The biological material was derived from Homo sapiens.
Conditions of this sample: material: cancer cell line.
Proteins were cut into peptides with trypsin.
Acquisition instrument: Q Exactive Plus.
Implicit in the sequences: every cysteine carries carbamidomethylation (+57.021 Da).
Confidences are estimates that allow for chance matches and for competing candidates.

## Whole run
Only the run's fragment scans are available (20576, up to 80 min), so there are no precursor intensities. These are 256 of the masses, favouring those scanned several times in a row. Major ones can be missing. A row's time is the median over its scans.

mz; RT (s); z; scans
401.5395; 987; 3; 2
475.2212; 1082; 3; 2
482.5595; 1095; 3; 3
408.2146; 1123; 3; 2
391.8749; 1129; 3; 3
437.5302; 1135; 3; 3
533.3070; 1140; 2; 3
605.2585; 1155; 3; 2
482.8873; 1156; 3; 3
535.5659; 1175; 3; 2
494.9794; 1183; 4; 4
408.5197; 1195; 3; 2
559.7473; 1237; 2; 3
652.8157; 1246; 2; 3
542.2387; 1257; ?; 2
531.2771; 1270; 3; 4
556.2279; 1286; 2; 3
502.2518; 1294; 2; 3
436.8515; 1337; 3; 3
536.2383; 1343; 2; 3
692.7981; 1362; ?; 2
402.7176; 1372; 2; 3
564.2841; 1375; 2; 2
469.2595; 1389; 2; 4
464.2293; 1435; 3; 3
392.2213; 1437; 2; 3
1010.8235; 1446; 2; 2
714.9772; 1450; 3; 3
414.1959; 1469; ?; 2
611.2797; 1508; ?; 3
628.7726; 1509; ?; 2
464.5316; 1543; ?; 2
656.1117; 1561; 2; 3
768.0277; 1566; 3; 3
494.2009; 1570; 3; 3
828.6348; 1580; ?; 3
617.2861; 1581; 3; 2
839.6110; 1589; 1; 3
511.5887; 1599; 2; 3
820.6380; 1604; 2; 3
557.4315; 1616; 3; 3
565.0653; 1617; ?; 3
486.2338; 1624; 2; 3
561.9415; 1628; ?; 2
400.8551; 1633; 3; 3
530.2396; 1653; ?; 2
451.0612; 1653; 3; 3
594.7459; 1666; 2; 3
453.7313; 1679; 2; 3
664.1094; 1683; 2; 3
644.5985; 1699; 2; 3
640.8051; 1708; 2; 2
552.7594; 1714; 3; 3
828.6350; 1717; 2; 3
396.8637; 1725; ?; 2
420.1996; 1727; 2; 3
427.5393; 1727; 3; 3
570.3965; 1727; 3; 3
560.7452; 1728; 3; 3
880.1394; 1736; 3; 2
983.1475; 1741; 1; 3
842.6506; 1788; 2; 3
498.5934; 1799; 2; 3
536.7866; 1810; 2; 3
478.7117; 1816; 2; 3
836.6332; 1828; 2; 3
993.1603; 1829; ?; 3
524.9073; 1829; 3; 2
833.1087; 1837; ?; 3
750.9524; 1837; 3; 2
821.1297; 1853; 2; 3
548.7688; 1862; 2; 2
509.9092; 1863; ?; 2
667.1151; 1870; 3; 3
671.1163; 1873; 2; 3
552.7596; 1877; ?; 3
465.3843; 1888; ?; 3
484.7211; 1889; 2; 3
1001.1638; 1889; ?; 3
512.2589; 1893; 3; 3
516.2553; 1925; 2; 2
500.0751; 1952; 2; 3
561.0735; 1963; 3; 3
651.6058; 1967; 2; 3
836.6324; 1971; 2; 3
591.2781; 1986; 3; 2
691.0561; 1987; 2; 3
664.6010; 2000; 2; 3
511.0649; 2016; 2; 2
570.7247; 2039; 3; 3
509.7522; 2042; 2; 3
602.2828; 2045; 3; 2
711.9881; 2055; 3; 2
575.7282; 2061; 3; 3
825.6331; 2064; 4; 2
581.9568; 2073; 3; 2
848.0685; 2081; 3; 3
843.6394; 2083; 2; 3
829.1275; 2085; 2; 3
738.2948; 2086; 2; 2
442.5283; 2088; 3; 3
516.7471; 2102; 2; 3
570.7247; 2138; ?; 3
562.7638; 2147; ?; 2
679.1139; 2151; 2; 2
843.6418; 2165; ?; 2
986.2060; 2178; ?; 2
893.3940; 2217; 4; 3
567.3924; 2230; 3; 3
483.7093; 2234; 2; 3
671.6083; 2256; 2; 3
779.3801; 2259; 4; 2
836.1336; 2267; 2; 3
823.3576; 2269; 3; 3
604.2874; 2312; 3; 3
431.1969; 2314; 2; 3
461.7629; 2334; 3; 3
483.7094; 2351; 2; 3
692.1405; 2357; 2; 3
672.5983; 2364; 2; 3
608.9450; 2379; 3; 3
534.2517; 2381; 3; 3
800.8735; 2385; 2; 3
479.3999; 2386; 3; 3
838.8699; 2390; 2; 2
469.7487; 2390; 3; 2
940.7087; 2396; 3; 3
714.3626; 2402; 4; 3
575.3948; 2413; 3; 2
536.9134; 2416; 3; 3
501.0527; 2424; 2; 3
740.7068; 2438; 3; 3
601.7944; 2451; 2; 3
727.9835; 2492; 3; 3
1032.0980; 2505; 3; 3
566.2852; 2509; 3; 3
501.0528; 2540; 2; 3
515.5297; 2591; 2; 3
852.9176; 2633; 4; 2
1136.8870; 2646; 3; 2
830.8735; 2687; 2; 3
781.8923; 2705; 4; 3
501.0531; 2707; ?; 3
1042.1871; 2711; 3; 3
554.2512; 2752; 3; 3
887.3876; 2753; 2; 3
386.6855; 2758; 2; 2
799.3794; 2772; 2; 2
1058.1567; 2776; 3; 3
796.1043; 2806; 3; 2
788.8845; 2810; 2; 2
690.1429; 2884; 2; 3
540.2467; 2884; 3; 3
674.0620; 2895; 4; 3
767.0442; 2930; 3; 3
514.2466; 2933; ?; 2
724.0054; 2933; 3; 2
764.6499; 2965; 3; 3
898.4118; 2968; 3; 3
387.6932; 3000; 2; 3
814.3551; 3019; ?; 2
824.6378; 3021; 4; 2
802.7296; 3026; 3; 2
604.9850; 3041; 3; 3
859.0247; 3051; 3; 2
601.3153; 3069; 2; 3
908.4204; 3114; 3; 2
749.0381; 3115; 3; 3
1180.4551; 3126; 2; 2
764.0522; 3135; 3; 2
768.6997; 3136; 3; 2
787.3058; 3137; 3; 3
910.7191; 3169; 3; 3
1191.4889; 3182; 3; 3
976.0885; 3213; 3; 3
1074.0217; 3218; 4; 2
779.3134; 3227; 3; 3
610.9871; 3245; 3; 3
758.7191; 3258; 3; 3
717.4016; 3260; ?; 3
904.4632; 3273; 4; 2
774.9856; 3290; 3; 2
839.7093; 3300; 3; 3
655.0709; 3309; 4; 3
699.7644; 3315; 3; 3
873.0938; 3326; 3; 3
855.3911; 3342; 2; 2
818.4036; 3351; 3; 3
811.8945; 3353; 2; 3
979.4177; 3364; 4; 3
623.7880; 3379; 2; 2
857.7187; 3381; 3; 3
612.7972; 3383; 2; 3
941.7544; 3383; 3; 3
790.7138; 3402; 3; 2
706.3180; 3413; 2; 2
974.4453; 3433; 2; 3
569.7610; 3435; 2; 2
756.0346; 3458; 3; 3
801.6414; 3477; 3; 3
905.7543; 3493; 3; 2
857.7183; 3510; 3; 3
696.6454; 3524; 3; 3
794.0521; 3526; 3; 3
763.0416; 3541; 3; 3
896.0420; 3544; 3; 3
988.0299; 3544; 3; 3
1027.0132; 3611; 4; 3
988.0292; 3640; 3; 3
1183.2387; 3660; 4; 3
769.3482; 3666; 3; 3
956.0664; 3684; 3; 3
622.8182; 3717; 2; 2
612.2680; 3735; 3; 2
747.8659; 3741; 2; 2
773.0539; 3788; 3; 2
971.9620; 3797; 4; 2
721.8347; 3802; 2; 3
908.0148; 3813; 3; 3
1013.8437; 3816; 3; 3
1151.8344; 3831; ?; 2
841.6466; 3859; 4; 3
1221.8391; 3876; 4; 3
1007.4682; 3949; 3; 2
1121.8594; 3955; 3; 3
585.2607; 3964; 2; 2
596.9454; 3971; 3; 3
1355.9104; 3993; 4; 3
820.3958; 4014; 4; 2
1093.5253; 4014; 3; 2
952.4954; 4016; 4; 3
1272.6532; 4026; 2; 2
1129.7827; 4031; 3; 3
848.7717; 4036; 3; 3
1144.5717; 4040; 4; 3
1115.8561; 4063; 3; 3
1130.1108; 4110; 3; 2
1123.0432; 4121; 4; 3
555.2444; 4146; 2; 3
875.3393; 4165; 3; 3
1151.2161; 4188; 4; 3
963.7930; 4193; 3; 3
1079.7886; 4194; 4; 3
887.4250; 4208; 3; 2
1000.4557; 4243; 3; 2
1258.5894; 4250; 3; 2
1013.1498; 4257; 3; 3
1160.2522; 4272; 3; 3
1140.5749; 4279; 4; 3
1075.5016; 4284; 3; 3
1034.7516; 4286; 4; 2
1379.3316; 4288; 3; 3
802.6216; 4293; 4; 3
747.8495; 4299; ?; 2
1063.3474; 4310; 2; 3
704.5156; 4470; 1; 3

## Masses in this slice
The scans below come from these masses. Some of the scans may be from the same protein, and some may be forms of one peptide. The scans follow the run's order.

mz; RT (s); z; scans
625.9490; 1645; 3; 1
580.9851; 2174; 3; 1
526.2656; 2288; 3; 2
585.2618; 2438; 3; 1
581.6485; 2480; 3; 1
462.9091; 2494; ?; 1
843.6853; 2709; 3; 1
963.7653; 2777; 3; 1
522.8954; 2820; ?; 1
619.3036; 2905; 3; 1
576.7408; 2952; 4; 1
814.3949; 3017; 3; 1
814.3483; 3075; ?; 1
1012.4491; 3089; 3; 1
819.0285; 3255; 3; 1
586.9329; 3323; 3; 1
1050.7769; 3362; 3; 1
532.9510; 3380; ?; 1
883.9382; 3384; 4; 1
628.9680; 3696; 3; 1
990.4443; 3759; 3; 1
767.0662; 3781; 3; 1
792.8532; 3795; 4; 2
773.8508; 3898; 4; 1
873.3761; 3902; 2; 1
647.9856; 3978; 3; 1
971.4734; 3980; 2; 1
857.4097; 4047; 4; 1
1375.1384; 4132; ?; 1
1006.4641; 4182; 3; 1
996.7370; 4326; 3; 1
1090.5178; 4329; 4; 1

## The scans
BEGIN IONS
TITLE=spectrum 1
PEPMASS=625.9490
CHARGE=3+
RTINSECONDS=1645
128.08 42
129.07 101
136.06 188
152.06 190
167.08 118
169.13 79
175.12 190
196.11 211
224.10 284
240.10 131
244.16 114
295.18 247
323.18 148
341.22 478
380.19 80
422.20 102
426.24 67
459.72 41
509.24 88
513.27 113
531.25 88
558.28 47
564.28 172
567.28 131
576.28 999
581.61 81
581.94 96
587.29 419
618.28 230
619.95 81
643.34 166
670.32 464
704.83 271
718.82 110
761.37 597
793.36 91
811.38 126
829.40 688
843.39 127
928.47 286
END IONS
Fragment ions: y1 = 175.12; y5 = 531.25; y6 = 618.28; y8 = 843.39; y8++ = 422.20; y10++ = 564.28; y12++ = 670.32; y13-H3PO4++ = 704.83; y14-H3PO4++ = 761.37; b2-NH3 = 240.10; prec-H2O+++ = 619.95
Assignment: QQLS(+79.97)PDRQPQSSGPDR, 0.99

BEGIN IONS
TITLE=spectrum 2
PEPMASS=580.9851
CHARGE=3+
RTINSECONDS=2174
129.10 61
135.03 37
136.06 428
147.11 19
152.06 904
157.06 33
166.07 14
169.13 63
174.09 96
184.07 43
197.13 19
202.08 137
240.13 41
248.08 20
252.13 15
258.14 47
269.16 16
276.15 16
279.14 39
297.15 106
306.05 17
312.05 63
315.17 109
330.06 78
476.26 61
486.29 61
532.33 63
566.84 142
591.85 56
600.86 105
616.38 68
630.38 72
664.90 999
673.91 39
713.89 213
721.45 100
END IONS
Fragment ions: y1 = 147.11; y2 = 276.15; y4 = 486.29; y9++ = 532.33; y12++ = 713.89; y12+++ = 476.26; b2 = 202.08; b3 = 315.17; y1-H2O = 129.10; y2-H2O = 258.14; y10-H3PO4++ = 566.84; y11-H3PO4++ = 616.38; y12-H3PO4++ = 664.90; y13-H3PO4++ = 721.45; b2-H2O = 184.07; b3-H2O = 297.15; a2 = 174.09; PV-CO internal = 169.13; PV internal = 197.13
Assignment: NSIPVS(+79.97)PVRPKPIEK, 0.99

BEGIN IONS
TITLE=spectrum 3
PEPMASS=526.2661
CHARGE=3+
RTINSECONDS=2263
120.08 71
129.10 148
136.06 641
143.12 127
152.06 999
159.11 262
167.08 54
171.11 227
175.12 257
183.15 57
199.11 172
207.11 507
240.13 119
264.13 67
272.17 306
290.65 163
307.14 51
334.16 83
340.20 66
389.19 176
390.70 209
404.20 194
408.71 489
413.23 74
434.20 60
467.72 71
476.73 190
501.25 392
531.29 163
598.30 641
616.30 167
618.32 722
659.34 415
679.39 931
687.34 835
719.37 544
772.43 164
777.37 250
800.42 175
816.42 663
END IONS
Fragment ions: y1 = 175.12; y2 = 272.17; y6 = 777.37; y6++ = 389.19; b6 = 616.30; b7 = 687.34; b8 = 800.42; y6-H3PO4 = 679.39; y6-H3PO4++ = 340.20; b6-H2O = 598.30; a7 = 659.34; a8 = 772.43
Assignment: RSPTSSAIPLQS(+79.97)PR, 0.90

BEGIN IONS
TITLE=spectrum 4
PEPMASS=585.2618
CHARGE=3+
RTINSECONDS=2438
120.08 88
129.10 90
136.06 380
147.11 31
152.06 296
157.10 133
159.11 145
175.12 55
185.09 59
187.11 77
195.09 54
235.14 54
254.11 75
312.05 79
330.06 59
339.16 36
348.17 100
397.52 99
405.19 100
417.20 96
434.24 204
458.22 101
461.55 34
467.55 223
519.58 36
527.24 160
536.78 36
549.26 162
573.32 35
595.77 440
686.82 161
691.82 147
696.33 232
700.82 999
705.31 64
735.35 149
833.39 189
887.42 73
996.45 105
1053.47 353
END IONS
Fragment ions: y1 = 175.12; y4 = 434.24; y5 = 549.26; y6 = 696.33; y7 = 833.39; y7++ = 417.20; y8 = 996.45; y9 = 1053.47; y9++ = 527.24; y10++ = 595.77; b2 = 187.11; y12-H3PO4++ = 686.82; y13-H3PO4++ = 735.35; a2 = 159.11; SP-CO internal = 157.10; SP internal = 185.09; HG internal = 195.09; immonium F = 120.08
Assignment: VSPS(+79.97)IHGYHFDTASR, 0.99

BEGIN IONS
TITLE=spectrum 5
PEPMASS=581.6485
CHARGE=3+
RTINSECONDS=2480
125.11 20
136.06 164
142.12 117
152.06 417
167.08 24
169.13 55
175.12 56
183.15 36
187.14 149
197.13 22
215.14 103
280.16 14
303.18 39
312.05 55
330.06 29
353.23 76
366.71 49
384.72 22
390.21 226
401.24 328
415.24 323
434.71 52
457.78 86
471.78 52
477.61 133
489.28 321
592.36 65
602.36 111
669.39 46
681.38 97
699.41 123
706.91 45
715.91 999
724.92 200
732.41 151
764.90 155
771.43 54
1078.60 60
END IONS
Fragment ions: y1 = 175.12; y3 = 303.18; y4 = 390.21; y5 = 489.28; y6 = 602.36; y7 = 699.41; y15++ = 764.90; b2 = 215.14; y8-H3PO4++ = 384.72; y12-H3PO4 = 1078.60; y15-H3PO4++ = 715.91; b2-H2O = 197.13; a2 = 187.14; PVR internal = 353.23; PVRPAA internal = 592.36
Assignment: LTPVRPAAAS(+79.97)PIVSGAR, 0.99

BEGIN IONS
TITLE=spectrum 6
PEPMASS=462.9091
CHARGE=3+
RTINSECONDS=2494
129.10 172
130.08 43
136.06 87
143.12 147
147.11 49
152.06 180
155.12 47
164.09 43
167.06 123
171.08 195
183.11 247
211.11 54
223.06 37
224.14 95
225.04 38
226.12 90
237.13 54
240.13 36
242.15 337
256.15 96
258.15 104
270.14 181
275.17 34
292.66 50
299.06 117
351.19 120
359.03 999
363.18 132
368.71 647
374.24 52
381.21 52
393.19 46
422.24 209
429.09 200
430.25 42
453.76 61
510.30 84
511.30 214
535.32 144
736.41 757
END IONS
Fragment ions: y1 = 147.11; y2 = 275.17; y3 = 374.24; y4 = 511.30; y4++ = 256.15; y6 = 736.41; y6++ = 368.71; y8++ = 453.76; y9++ = 510.30; y1-H2O = 129.10; y1-NH3 = 130.08; y2-NH3 = 258.15; b2-H3PO4 = 171.08; b3-H3PO4 = 270.14; prec-H3PO4+++ = 430.25; PQH internal = 363.18
Assignment: S(+79.97)TVLGLPQHVQK, 0.50; or ST(+79.97)VLGLPQHVQK, 0.45

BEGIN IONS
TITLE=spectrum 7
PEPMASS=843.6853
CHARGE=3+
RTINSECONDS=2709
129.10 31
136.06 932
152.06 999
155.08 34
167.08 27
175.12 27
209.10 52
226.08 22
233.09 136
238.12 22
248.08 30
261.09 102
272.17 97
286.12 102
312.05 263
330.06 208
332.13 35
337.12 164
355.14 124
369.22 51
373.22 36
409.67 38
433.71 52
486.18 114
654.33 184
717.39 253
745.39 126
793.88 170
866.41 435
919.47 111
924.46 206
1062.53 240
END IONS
Fragment ions: y1 = 175.12; y2 = 272.17; y6 = 654.33; y8 = 866.41; y8++ = 433.71; y10 = 1062.53; b3 = 286.12; y18-H3PO4++ = 924.46; b5-H3PO4 = 486.18
Assignment: MPGMS(+79.97)PANPSLHS(+79.97)PVPDASHSPR, 0.80; or MPGMS(+79.97)PANPS(+79.97)LHSPVPDASHSPR, 0.10

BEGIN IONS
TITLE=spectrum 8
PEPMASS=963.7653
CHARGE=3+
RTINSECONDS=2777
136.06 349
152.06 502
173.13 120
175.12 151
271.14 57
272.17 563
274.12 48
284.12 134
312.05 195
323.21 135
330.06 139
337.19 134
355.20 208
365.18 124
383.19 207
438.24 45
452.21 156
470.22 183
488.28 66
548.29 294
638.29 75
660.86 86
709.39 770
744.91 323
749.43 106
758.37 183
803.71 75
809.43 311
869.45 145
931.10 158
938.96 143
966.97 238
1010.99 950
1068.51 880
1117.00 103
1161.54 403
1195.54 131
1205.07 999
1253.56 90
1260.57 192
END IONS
Fragment ions: y1 = 175.12; y2 = 272.17; y13++ = 758.37; b3 = 284.12; b4 = 383.19; b5 = 470.22; y4-H3PO4 = 438.24; y10-H3PO4++ = 548.29; y12-H3PO4++ = 660.86; y13-H3PO4++ = 709.39; y14-H3PO4++ = 744.91; y15-H3PO4++ = 809.43; y18-H3PO4++ = 938.96; y20-H3PO4++ = 1010.99; y21-H3PO4++ = 1068.51; y22-H3PO4++ = 1161.54; y23-H3PO4++ = 1205.07; b4-H2O = 365.18; b5-H2O = 452.21; b6-H2O = 638.29; b25-H3PO4++ = 1260.57; a4 = 355.20; prec-H3PO4+++ = 931.10; SW internal = 274.12; PPK internal = 323.21
Assignment: (-17.03)-QATVSWDSGGSDEAPPKPSRPGYPS(+79.97)PR, 0.95

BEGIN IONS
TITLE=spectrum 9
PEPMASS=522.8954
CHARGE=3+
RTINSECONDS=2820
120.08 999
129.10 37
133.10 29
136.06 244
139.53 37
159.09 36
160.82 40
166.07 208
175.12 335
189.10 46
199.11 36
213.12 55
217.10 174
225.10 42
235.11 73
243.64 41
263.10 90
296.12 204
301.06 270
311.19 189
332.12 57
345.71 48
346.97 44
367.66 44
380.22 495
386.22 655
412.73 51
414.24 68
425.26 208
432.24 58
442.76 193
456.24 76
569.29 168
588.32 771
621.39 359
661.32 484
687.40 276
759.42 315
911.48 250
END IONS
Fragment ions: y1 = 175.12; y3 = 432.24; y5 = 588.32; y6 = 687.40; y7++ = 412.73; y8 = 911.48; y8++ = 456.24; y10++ = 569.29; b2 = 263.10; y12-H3PO4++ = 661.32; b3-H3PO4 = 332.12; a2 = 235.11; SH internal = 225.10; immonium F = 120.08; immonium W = 159.09
Assignment: FDS(+79.97)PESHVGVAWR, 0.99

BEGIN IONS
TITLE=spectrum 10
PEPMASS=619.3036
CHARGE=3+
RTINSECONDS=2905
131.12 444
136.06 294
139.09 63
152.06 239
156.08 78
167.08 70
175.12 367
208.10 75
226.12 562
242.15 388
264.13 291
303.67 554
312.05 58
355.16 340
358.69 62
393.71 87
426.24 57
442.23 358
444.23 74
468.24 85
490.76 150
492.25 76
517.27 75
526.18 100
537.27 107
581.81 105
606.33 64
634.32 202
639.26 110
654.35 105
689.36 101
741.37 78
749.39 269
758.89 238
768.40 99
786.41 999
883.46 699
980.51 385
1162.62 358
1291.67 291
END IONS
Fragment ions: y1 = 175.12; y4 = 517.27; y6 = 689.36; y7 = 786.41; y7++ = 393.71; y8 = 883.46; y8++ = 442.23; y9 = 980.51; y9++ = 490.76; b2 = 242.15; y7-H2O = 768.40; y11-H3PO4 = 1162.62; y11-H3PO4++ = 581.81; y12-H3PO4 = 1291.67; y14-H3PO4++ = 758.89; QP internal = 226.12; PQE internal = 355.16; PQEI internal = 468.24
Assignment: LQPQEIS(+79.97)PPPTANLDR, 0.99

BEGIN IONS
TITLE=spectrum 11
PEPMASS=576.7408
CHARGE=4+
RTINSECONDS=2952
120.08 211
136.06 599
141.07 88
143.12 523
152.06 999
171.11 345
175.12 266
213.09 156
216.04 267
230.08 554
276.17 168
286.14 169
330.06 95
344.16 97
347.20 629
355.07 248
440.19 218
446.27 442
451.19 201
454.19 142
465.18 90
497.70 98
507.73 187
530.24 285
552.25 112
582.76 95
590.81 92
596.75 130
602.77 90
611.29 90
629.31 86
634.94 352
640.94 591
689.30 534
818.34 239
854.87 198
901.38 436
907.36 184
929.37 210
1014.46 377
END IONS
Fragment ions: y1 = 175.12; y2 = 276.17; y3 = 347.20; y4 = 446.27; y5 = 689.30; y6 = 818.34; b2 = 171.11; b3 = 286.14; b11++ = 596.75; y7-H3PO4 = 901.38; y7-H3PO4++ = 451.19; y8-H3PO4 = 1014.46; y8-H3PO4++ = 507.73; y14-H3PO4++ = 854.87; a2 = 143.12; prec-H3PO4++++ = 552.25; DP internal = 213.09; immonium F = 120.08; immonium Y(ph) = 216.04
Assignment: VADPDHDHTGFLT(+79.97)EY(+79.97)VATR, 0.99

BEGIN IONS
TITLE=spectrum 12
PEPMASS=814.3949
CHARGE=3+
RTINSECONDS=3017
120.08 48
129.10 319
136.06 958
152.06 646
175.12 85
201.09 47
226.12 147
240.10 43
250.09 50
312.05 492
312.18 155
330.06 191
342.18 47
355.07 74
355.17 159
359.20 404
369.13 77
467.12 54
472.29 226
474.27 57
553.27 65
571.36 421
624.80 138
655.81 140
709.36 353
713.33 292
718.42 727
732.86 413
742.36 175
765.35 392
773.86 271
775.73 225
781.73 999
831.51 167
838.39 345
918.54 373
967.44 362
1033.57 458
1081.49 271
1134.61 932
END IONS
Fragment ions: y1 = 175.12; y3 = 359.20; y4 = 472.29; y5 = 571.36; y6 = 718.42; y7 = 831.51; y8 = 918.54; y9 = 1033.57; y10 = 1134.61; y3-NH3 = 342.18; b3-H3PO4 = 355.17; b5-H3PO4 = 553.27; b7-H3PO4 = 709.36; b9-H3PO4 = 967.44; b10-H3PO4 = 1081.49; b12-H3PO4++ = 655.81; b13-H3PO4++ = 713.33; prec-H3PO4+++ = 781.73; immonium F = 120.08
Assignment: S(+79.97)REPTGVEENKTDSLFVLPSR, 0.90; or SREPT(+79.97)GVEENKTDSLFVLPSR, 0.05

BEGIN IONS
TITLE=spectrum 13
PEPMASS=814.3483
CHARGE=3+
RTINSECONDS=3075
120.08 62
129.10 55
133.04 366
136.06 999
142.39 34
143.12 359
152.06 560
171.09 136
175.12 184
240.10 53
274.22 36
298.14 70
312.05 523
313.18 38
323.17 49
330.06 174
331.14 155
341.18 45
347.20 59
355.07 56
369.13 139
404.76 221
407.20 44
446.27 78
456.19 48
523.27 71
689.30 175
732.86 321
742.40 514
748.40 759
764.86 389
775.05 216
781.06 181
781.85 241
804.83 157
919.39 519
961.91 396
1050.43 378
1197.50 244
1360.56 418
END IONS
Fragment ions: y1 = 175.12; y3 = 347.20; y4 = 446.27; y5 = 689.30; y7 = 919.39; y8 = 1050.43; y9 = 1197.50; y10 = 1360.56; y15++ = 961.91; b3 = 331.14; y12-NH3++ = 804.83; a2 = 143.12; PAE internal = 298.14; immonium F = 120.08; immonium C(cam) = 133.04
Assignment: GLCTSPAEHQYFMTEY(+79.97)VATR, 0.99

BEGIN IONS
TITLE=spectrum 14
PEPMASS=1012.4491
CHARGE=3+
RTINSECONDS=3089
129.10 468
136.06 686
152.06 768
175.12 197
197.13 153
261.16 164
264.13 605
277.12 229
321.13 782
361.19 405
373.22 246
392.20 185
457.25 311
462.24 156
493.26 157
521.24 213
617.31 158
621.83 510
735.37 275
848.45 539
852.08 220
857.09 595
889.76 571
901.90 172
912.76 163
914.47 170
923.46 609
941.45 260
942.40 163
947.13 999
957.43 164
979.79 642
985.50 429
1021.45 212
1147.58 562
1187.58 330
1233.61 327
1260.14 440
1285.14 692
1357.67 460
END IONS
Fragment ions: y2 = 261.16; y3 = 392.20; y4 = 521.24; y6 = 735.37; y7 = 848.45; y8++ = 493.26; y11++ = 621.83; y12 = 1357.67; y24+++ = 889.76; y1-H2O = 129.10; y24-H3PO4++ = 1285.14; prec-H3PO4+++ = 979.79
Assignment: NSS(+79.97)PPPS(+79.97)PNKNNNAVDSGIHLTIEMNK, 0.65; or NS(+79.97)SPPPS(+79.97)PNKNNNAVDSGIHLTIEMNK, 0.15

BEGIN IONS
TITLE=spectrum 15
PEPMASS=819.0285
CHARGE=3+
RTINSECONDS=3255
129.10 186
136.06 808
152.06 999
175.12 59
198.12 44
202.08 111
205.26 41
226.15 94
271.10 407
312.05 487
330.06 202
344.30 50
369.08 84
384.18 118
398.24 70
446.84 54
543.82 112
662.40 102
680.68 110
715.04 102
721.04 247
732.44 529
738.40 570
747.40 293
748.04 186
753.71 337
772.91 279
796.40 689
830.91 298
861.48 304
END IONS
Fragment ions: y1 = 175.12; y6 = 732.44; y7 = 861.48; y9++ = 543.82; y14++ = 796.40; b2 = 202.08; b3 = 369.08; y14-H3PO4++ = 747.40; y15-H3PO4++ = 830.91; b3-H3PO4 = 271.10; b4-H3PO4 = 384.18
Assignment: SNS(+79.97)ISKS(+79.97)PGPSS(+79.97)PKEPLLFSR, 0.45; or SNS(+79.97)ISKS(+79.97)PGPS(+79.97)SPKEPLLFSR, 0.15; or S(+79.97)NSISKS(+79.97)PGPSS(+79.97)PKEPLLFSR, 0.10; or SNSIS(+79.97)KS(+79.97)PGPSS(+79.97)PKEPLLFSR, 0.10

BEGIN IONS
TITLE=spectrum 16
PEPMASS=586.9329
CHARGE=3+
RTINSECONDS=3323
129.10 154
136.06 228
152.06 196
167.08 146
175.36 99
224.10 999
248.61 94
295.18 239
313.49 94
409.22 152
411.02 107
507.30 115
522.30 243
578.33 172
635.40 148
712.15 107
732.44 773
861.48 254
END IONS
Fragment ions: y3 = 409.22; y4 = 522.30; y6 = 732.44; y7 = 861.48; b2-H3PO4 = 167.08; b3-H3PO4 = 224.10
Assignment: S(+79.97)PGPSS(+79.97)PKEPLLFSR, 0.95

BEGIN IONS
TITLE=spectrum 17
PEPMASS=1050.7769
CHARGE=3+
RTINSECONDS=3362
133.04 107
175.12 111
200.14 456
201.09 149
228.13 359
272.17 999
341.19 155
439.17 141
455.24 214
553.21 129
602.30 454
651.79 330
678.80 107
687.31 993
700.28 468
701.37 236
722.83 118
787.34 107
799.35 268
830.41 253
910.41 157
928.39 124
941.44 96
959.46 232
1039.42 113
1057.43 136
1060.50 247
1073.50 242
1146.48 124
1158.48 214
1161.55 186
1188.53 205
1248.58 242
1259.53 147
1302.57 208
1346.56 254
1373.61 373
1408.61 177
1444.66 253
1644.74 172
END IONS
Fragment ions: y1 = 175.12; y2 = 272.17; y3 = 439.17; y4 = 553.21; y5 = 700.28; y6 = 799.35; y7 = 928.39; y8 = 1057.43; y9 = 1158.48; y10 = 1259.53; y11 = 1346.56; b2 = 228.13; b9 = 1073.50; b10 = 1188.53; b11 = 1302.57; b11++ = 651.79; b12 = 1373.61; b12++ = 687.31; b13 = 1444.66; b13++ = 722.83; b14++ = 787.34; b15 = 1644.74; y3-H3PO4 = 341.19; y4-H3PO4 = 455.24; y5-H3PO4 = 602.30; y6-H3PO4 = 701.37; y7-H3PO4 = 830.41; y8-H3PO4 = 959.46; y9-H3PO4 = 1060.50; y10-H3PO4 = 1161.55; y11-H3PO4 = 1248.58; y12-H3PO4 = 1408.61; b12-NH3++ = 678.80; a2 = 200.14; EA internal = 201.09; immonium C(cam) = 133.04
Assignment: NIIEATHMYDNAAEACSTTEEVFNS(+79.97)PR, 0.99

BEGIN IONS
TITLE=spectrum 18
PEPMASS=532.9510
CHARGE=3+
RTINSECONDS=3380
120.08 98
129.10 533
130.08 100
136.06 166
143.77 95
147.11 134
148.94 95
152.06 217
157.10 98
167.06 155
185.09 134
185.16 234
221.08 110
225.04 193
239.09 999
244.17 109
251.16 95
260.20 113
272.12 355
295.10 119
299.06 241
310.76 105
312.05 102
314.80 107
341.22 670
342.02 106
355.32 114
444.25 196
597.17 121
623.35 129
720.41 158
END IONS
Fragment ions: y1 = 147.11; y2 = 244.17; y3 = 341.22; y6 = 623.35; y7 = 720.41; y1-H2O = 129.10; a2 = 185.16
Assignment: VLPSISLS(+79.97)PGPQPPK, 0.60; or VLPSIS(+79.97)LSPGPQPPK, 0.15; or VLPS(+79.97)ISLSPGPQPPK, 0.10

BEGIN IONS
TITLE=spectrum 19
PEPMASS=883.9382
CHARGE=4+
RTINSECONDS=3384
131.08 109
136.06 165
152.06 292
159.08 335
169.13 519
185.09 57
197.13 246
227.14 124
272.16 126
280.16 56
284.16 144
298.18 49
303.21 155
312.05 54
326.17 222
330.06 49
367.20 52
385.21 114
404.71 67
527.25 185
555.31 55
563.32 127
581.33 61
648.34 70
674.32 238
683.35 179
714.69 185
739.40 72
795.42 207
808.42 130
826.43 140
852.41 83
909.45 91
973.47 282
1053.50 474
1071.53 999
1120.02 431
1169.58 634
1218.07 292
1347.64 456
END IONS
Fragment ions: y2 = 303.21; y5 = 683.35; y9 = 1053.50; y9++ = 527.25; b2 = 159.08; b3 = 272.16; b6 = 555.31; b8 = 739.40; y12-H3PO4 = 1347.64; y12-H3PO4++ = 674.32; y15-H3PO4++ = 852.41; y17-H3PO4++ = 973.47; y19-H3PO4++ = 1071.53; y21-H3PO4++ = 1169.58; a2 = 131.08; PV-CO internal = 169.13; SP internal = 185.09; PV internal = 197.13; PSI-H2O internal = 280.16; PVS internal = 284.16; PSI internal = 298.18; PVE internal = 326.17; SPSI internal = 385.21; PVSPSI internal = 581.33
Assignment: SALPVSPSISSAPVPVEIENLPQS(+79.97)PGTDQHDRK, 0.90

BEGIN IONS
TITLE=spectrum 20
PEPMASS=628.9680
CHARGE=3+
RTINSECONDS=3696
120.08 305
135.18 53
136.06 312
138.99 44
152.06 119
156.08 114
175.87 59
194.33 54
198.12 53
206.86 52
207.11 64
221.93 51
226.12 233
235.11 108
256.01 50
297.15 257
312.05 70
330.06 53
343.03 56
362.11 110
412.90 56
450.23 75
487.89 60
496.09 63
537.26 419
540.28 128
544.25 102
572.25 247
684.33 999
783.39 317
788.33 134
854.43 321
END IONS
Fragment ions: y4 = 450.23; y5 = 537.26; y6 = 684.33; y7 = 783.39; y8 = 854.43; y10++ = 540.28; b2 = 235.11; b7-H2O = 788.33; a2 = 207.11; PQ-CO internal = 198.12; PQ internal = 226.12; PQA internal = 297.15; PPS(+79.97) internal = 362.11; immonium F = 120.08
Assignment: FSPPS(+79.97)PLPQAVFSTSSR, 0.85; or FS(+79.97)PPSPLPQAVFSTSSR, 0.05

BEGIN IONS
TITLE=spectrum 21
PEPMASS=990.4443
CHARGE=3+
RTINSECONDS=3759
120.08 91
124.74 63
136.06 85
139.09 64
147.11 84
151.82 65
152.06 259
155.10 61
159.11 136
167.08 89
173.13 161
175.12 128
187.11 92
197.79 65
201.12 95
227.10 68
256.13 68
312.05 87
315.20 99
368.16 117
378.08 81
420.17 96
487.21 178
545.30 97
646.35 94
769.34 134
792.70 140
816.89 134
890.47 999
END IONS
Fragment ions: y1 = 175.12; y4 = 545.30; y5 = 646.35; y7 = 890.47; y14++ = 816.89; b2 = 201.12; a2 = 173.13; immonium F = 120.08
Assignment: SLTTECHLLDS(+79.97)PGLNCSNPFTQLER, 0.60; or SLTT(+79.97)ECHLLDSPGLNCSNPFTQLER, 0.10; or SLT(+79.97)TECHLLDSPGLNCSNPFTQLER, 0.10

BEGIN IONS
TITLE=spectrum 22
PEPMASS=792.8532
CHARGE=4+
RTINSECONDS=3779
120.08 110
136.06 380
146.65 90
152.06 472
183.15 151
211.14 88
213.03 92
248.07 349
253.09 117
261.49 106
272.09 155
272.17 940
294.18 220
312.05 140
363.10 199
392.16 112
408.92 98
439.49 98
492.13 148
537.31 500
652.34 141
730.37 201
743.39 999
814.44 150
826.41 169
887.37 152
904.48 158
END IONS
Fragment ions: y2 = 272.17; y7 = 887.37; b2 = 248.07; b3 = 363.10; b4 = 492.13; y5-H3PO4 = 537.31; y6-H3PO4 = 652.34
Assignment: SCDEPLTPPPHS(+79.97)PTSMLQLIHDPVS(+79.97)PR, 0.40; or SCDEPLT(+79.97)PPPHSPTSMLQLIHDPVS(+79.97)PR, 0.35; or SCDEPLTPPPHSPTS(+79.97)MLQLIHDPVS(+79.97)PR, 0.10

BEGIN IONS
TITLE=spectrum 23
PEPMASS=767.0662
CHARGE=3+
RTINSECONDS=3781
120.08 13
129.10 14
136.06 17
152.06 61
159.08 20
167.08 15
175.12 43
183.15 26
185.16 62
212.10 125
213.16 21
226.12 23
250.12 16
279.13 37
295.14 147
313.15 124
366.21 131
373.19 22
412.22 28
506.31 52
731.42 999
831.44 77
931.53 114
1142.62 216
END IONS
Fragment ions: y1 = 175.12; y4 = 506.31; y6 = 731.42; y6++ = 366.21; y8 = 931.53; y10 = 1142.62; b2 = 213.16; a2 = 185.16; GT internal = 159.08; PN internal = 212.10; PQ internal = 226.12; TPN-H2O internal = 295.14; TPN internal = 313.15; PQF internal = 373.19; PNTV internal = 412.22; immonium F = 120.08
Assignment: LVGTPNPST(+79.97)PLPNTVPQFIAR, 0.40; or LVGT(+79.97)PNPSTPLPNTVPQFIAR, 0.30; or LVGTPNPS(+79.97)TPLPNTVPQFIAR, 0.15

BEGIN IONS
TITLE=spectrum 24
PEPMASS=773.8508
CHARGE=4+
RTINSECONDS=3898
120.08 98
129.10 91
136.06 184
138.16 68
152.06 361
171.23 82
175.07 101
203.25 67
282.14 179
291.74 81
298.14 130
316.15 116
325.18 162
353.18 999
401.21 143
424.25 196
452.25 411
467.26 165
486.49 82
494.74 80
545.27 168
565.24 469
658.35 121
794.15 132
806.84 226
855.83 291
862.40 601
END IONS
Fragment ions: y3 = 401.21; y5 = 545.27; y6 = 658.35; y15++ = 855.83; b3 = 316.15; y15-H3PO4++ = 806.84; b3-H2O = 298.14; a2 = 175.07; immonium F = 120.08
Assignment: DSLLDGHFVLATLSDTDSHS(+79.97)QDLGSPER, 0.25; or DSLLDGHFVLATLSDTDS(+79.97)HSQDLGSPER, 0.15; or DSLLDGHFVLATLS(+79.97)DTDSHSQDLGSPER, 0.10; or DSLLDGHFVLATLSDT(+79.97)DSHSQDLGSPER, 0.05

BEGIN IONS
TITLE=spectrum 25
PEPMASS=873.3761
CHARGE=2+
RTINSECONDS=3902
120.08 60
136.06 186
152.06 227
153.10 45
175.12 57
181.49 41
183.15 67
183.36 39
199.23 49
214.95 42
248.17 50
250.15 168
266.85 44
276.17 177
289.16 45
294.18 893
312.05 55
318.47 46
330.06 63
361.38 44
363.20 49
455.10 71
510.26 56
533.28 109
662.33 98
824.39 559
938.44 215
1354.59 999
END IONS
Fragment ions: y1 = 175.12; y2 = 289.16; y4 = 533.28; y5 = 662.33; y7 = 938.44; y11 = 1354.59; b3-H3PO4 = 294.18; b5-H3PO4 = 510.26; prec-H3PO4++ = 824.39; immonium F = 120.08
Assignment: T(+79.97)PLSEAEFEEIMNR, 0.99

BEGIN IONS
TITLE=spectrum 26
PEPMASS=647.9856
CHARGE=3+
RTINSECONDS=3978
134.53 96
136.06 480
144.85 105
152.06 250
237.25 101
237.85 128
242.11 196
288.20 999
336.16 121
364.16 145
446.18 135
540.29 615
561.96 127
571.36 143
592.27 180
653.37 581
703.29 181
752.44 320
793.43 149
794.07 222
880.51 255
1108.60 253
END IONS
Fragment ions: y2 = 288.20; y4 = 540.29; y5 = 653.37; y6 = 752.44; y7 = 880.51; y9 = 1108.60; b2 = 242.11
Assignment: (+42.01)-AQSS(+79.97)PQLDIQVLHDLR, 0.75; or (+42.01)-AQS(+79.97)SPQLDIQVLHDLR, 0.15

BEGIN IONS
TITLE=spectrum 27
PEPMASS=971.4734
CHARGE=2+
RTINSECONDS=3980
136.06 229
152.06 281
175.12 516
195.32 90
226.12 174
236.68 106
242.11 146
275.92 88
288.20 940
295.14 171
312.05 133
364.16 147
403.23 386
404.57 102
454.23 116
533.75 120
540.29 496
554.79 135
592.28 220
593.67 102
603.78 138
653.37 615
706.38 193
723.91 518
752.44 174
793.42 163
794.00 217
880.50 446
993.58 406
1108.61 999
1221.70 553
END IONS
Fragment ions: y1 = 175.12; y2 = 288.20; y3 = 403.23; y4 = 540.29; y5 = 653.37; y6 = 752.44; y7 = 880.50; y8 = 993.58; y9 = 1108.61; y10 = 1221.70; y12++ = 723.91; b2 = 242.11; PQ internal = 226.12; PQLD internal = 454.23
Assignment: (+42.01)-AQSS(+79.97)PQLDIQVLHDLR, 0.75; or (+42.01)-AQS(+79.97)SPQLDIQVLHDLR, 0.25

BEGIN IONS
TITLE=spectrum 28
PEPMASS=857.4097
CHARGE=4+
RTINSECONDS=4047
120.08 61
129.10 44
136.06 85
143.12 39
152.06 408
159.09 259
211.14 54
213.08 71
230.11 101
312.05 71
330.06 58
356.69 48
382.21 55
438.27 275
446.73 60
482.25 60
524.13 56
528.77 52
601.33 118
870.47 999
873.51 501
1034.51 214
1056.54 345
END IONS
Fragment ions: y5 = 601.33; y8 = 870.47; y9 = 1056.54; y9++ = 528.77; b7++ = 382.21; b8++ = 446.73; b9++ = 482.25; b10 = 1034.51; PD internal = 213.08; TQ internal = 230.11; immonium W = 159.09
Assignment: HNTPSLLEAALTQEAST(+79.97)PDSQVWPTAPDITR, 0.25; or HNTPSLLEAALTQEAS(+79.97)TPDSQVWPTAPDITR, 0.15; or HNTPSLLEAALTQEASTPDS(+79.97)QVWPTAPDITR, 0.10; or HNTPSLLEAALT(+79.97)QEASTPDSQVWPTAPDITR, 0.05

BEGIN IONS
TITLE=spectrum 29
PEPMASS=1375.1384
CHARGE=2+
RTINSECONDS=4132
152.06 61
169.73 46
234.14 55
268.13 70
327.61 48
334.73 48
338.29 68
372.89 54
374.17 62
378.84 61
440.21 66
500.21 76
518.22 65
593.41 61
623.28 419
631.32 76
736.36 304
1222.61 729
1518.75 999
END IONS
Fragment ions: y2 = 234.14; y6 = 623.28; y7 = 736.36; y11 = 1222.61; y14 = 1518.75; b3-H3PO4 = 268.13; b5-H3PO4 = 518.22; b6-H3PO4 = 631.32
Assignment: T(+79.97)PSYSISSTLNPQAPEFILGCTASK, 0.35; or TPSYS(+79.97)ISSTLNPQAPEFILGCTASK, 0.15; or TPS(+79.97)YSISSTLNPQAPEFILGCTASK, 0.15; or TPSYSIS(+79.97)STLNPQAPEFILGCTASK, 0.10

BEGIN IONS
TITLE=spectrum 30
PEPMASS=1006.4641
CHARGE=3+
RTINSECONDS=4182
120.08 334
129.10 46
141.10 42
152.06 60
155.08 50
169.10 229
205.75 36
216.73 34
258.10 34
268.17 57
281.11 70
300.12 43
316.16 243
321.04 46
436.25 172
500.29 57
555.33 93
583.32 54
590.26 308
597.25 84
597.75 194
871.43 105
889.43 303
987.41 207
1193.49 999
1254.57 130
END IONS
Fragment ions: y5 = 590.26; y11 = 1193.49; y11++ = 597.25; b2 = 258.10; b9 = 987.41; b12 = 1254.57; y1-H2O = 129.10; b9-H3PO4 = 889.43; AP-CO internal = 141.10; PG internal = 155.08; AP internal = 169.10; PGL internal = 268.17; PAF internal = 316.16; PLAPG internal = 436.25; PAFLA internal = 500.29; PGLPAF internal = 583.32; immonium F = 120.08
Assignment: QEPSS(+79.97)PPLAPGLPAFLAAPGTTSCPECGK, 0.45; or QEPS(+79.97)SPPLAPGLPAFLAAPGTTSCPECGK, 0.15

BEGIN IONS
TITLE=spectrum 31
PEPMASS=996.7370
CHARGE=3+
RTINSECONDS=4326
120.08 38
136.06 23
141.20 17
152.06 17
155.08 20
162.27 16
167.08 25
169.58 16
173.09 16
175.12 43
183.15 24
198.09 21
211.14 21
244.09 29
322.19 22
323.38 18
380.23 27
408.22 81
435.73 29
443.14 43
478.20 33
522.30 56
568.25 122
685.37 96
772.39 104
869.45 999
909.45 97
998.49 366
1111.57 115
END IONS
Fragment ions: y1 = 175.12; y2 = 322.19; y4 = 522.30; y5 = 685.37; y6 = 772.39; y7 = 869.45; y8 = 998.49; y9 = 1111.57; b3-H3PO4 = 198.09; b5-H3PO4 = 408.22; b6-H3PO4 = 568.25; PL-CO internal = 183.15; PL internal = 211.14; QD internal = 244.09; immonium F = 120.08
Assignment: AGS(+79.97)PLCNSNLQDS(+79.97)EEDIEPSYSLFR, 0.50; or AGS(+79.97)PLCNS(+79.97)NLQDSEEDIEPSYSLFR, 0.35

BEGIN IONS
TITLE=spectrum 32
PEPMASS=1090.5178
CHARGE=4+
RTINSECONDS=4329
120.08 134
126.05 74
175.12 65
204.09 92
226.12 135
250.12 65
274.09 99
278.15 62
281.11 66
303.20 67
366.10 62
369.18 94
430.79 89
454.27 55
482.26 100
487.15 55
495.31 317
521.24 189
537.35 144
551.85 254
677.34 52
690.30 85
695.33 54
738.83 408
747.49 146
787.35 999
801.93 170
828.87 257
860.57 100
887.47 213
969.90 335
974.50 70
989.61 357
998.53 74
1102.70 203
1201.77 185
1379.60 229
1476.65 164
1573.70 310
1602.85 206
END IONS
Fragment ions: y1 = 175.12; y5 = 695.33; y11 = 1379.60; y11++ = 690.30; y12 = 1476.65; y12++ = 738.83; y13 = 1573.70; y13++ = 787.35; y16++ = 969.90; b5 = 537.35; b7 = 747.49; b8 = 860.57; b8++ = 430.79; b9 = 989.61; b9++ = 495.31; b10 = 1102.70; b10++ = 551.85; b11 = 1201.77; y14-H3PO4++ = 828.87; PST(+79.97) internal = 366.10
Assignment: RPAVLPLLELVGESGNNTSTDGSLPST(+79.97)PPPAEEEEDELYR, 0.70; or RPAVLPLLELVGESGNNTSTDGSLPS(+79.97)TPPPAEEEEDELYR, 0.10

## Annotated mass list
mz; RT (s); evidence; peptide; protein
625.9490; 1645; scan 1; QQLS(+79.97)PDRQPQSSGPDR; KIF13A
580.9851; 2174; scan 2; NSIPVS(+79.97)PVRPKPIEK; SH3PXD2A
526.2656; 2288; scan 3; RSPTSSAIPLQS(+79.97)PR; MTUS1
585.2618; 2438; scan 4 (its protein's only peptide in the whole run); VSPS(+79.97)IHGYHFDTASR; TCIM (rests on one peptide)
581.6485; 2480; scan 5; LTPVRPAAAS(+79.97)PIVSGAR; KDM2A
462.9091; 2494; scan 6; S(+79.97)TVLGLPQHVQK (site uncertain); NHSL3
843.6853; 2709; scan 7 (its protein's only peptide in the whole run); MPGMS(+79.97)PANPSLHS(+79.97)PVPDASHSPR (site uncertain); MED14 (rests on one peptide)
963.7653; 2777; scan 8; (-17.03)-QATVSWDSGGSDEAPPKPSRPGYPS(+79.97)PR; PTK2
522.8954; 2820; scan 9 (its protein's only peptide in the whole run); FDS(+79.97)PESHVGVAWR; CBS (rests on one peptide)
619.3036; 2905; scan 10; LQPQEIS(+79.97)PPPTANLDR; PTK2
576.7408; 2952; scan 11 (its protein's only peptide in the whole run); VADPDHDHTGFLT(+79.97)EY(+79.97)VATR; MAPK1 (rests on one peptide)
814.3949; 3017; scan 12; S(+79.97)REPTGVEENKTDSLFVLPSR (site uncertain); RBBP6
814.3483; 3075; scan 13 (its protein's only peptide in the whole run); GLCTSPAEHQYFMTEY(+79.97)VATR; MAPK7 (rests on one peptide)
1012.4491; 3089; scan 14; NSS(+79.97)PPPS(+79.97)PNKNNNAVDSGIHLTIEMNK (site uncertain); ATP2B1
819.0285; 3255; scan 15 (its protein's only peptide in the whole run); SNS(+79.97)ISKS(+79.97)PGPSS(+79.97)PKEPLLFSR (only a guess); LIMK2, if the peptide is right (rests on one peptide)
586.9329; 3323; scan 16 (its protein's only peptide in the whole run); S(+79.97)PGPSS(+79.97)PKEPLLFSR; LIMK2 (rests on one peptide)
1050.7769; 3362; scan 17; NIIEATHMYDNAAEACSTTEEVFNS(+79.97)PR; ARHGAP35
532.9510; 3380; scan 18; VLPSISLS(+79.97)PGPQPPK (site uncertain); RAD9A
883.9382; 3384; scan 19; SALPVSPSISSAPVPVEIENLPQS(+79.97)PGTDQHDRK; EPB41L5
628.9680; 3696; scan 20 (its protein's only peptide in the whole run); FSPPS(+79.97)PLPQAVFSTSSR (site uncertain); TEAD3 (rests on one peptide)
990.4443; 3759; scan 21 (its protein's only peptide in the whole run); SLTTECHLLDS(+79.97)PGLNCSNPFTQLER (site uncertain); DLGAP5 (rests on one peptide)
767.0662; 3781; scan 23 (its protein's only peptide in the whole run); LVGTPNPST(+79.97)PLPNTVPQFIAR (site uncertain); RBPMS (rests on one peptide)
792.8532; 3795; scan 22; SCDEPLTPPPHS(+79.97)PTSMLQLIHDPVS(+79.97)PR (site uncertain); KDM2A
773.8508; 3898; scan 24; DSLLDGHFVLATLSDTDSHS(+79.97)QDLGSPER (only a guess); RAD9A, if the peptide is right
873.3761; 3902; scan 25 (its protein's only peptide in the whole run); T(+79.97)PLSEAEFEEIMNR; CPSF6 (rests on one peptide)
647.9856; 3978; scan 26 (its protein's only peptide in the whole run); (+42.01)-AQSS(+79.97)PQLDIQVLHDLR (site uncertain); TAB3 (rests on one peptide)
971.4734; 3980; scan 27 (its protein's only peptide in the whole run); (+42.01)-AQSS(+79.97)PQLDIQVLHDLR (site uncertain); TAB3 (rests on one peptide)
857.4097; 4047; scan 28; HNTPSLLEAALTQEAST(+79.97)PDSQVWPTAPDITR (only a guess); EDC4, if the peptide is right
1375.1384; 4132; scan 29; T(+79.97)PSYSISSTLNPQAPEFILGCTASK (only a guess); USP10, if the peptide is right
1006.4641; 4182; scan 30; QEPSS(+79.97)PPLAPGLPAFLAAPGTTSCPECGK (only a guess); ZNF444, if the peptide is right
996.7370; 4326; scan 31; AGS(+79.97)PLCNSNLQDS(+79.97)EEDIEPSYSLFR (site uncertain); ARHGAP35
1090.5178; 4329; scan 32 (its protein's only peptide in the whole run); RPAVLPLLELVGESGNNTSTDGSLPST(+79.97)PPPAEEEEDELYR (uncertain); MCL1, if the peptide is right (rests on one peptide)

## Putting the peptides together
- Scans 5 and 22: 2 peptides of Lysine-specific demethylase 2A (KDM2A, Q9Y2K7). These scans cover residues 549-565 and 707-733 of its 1162 residues.
- Scans 8 and 10: 2 peptides of Focal adhesion kinase 1 (PTK2, Q05397). These scans cover residues 698-724 and 904-919 of its 1052 residues.
- Scans 17 and 31: 2 peptides of Rho GTPase-activating protein 35 (ARHGAP35, Q9NRY4). These scans cover residues 946-997 of its 1499 residues.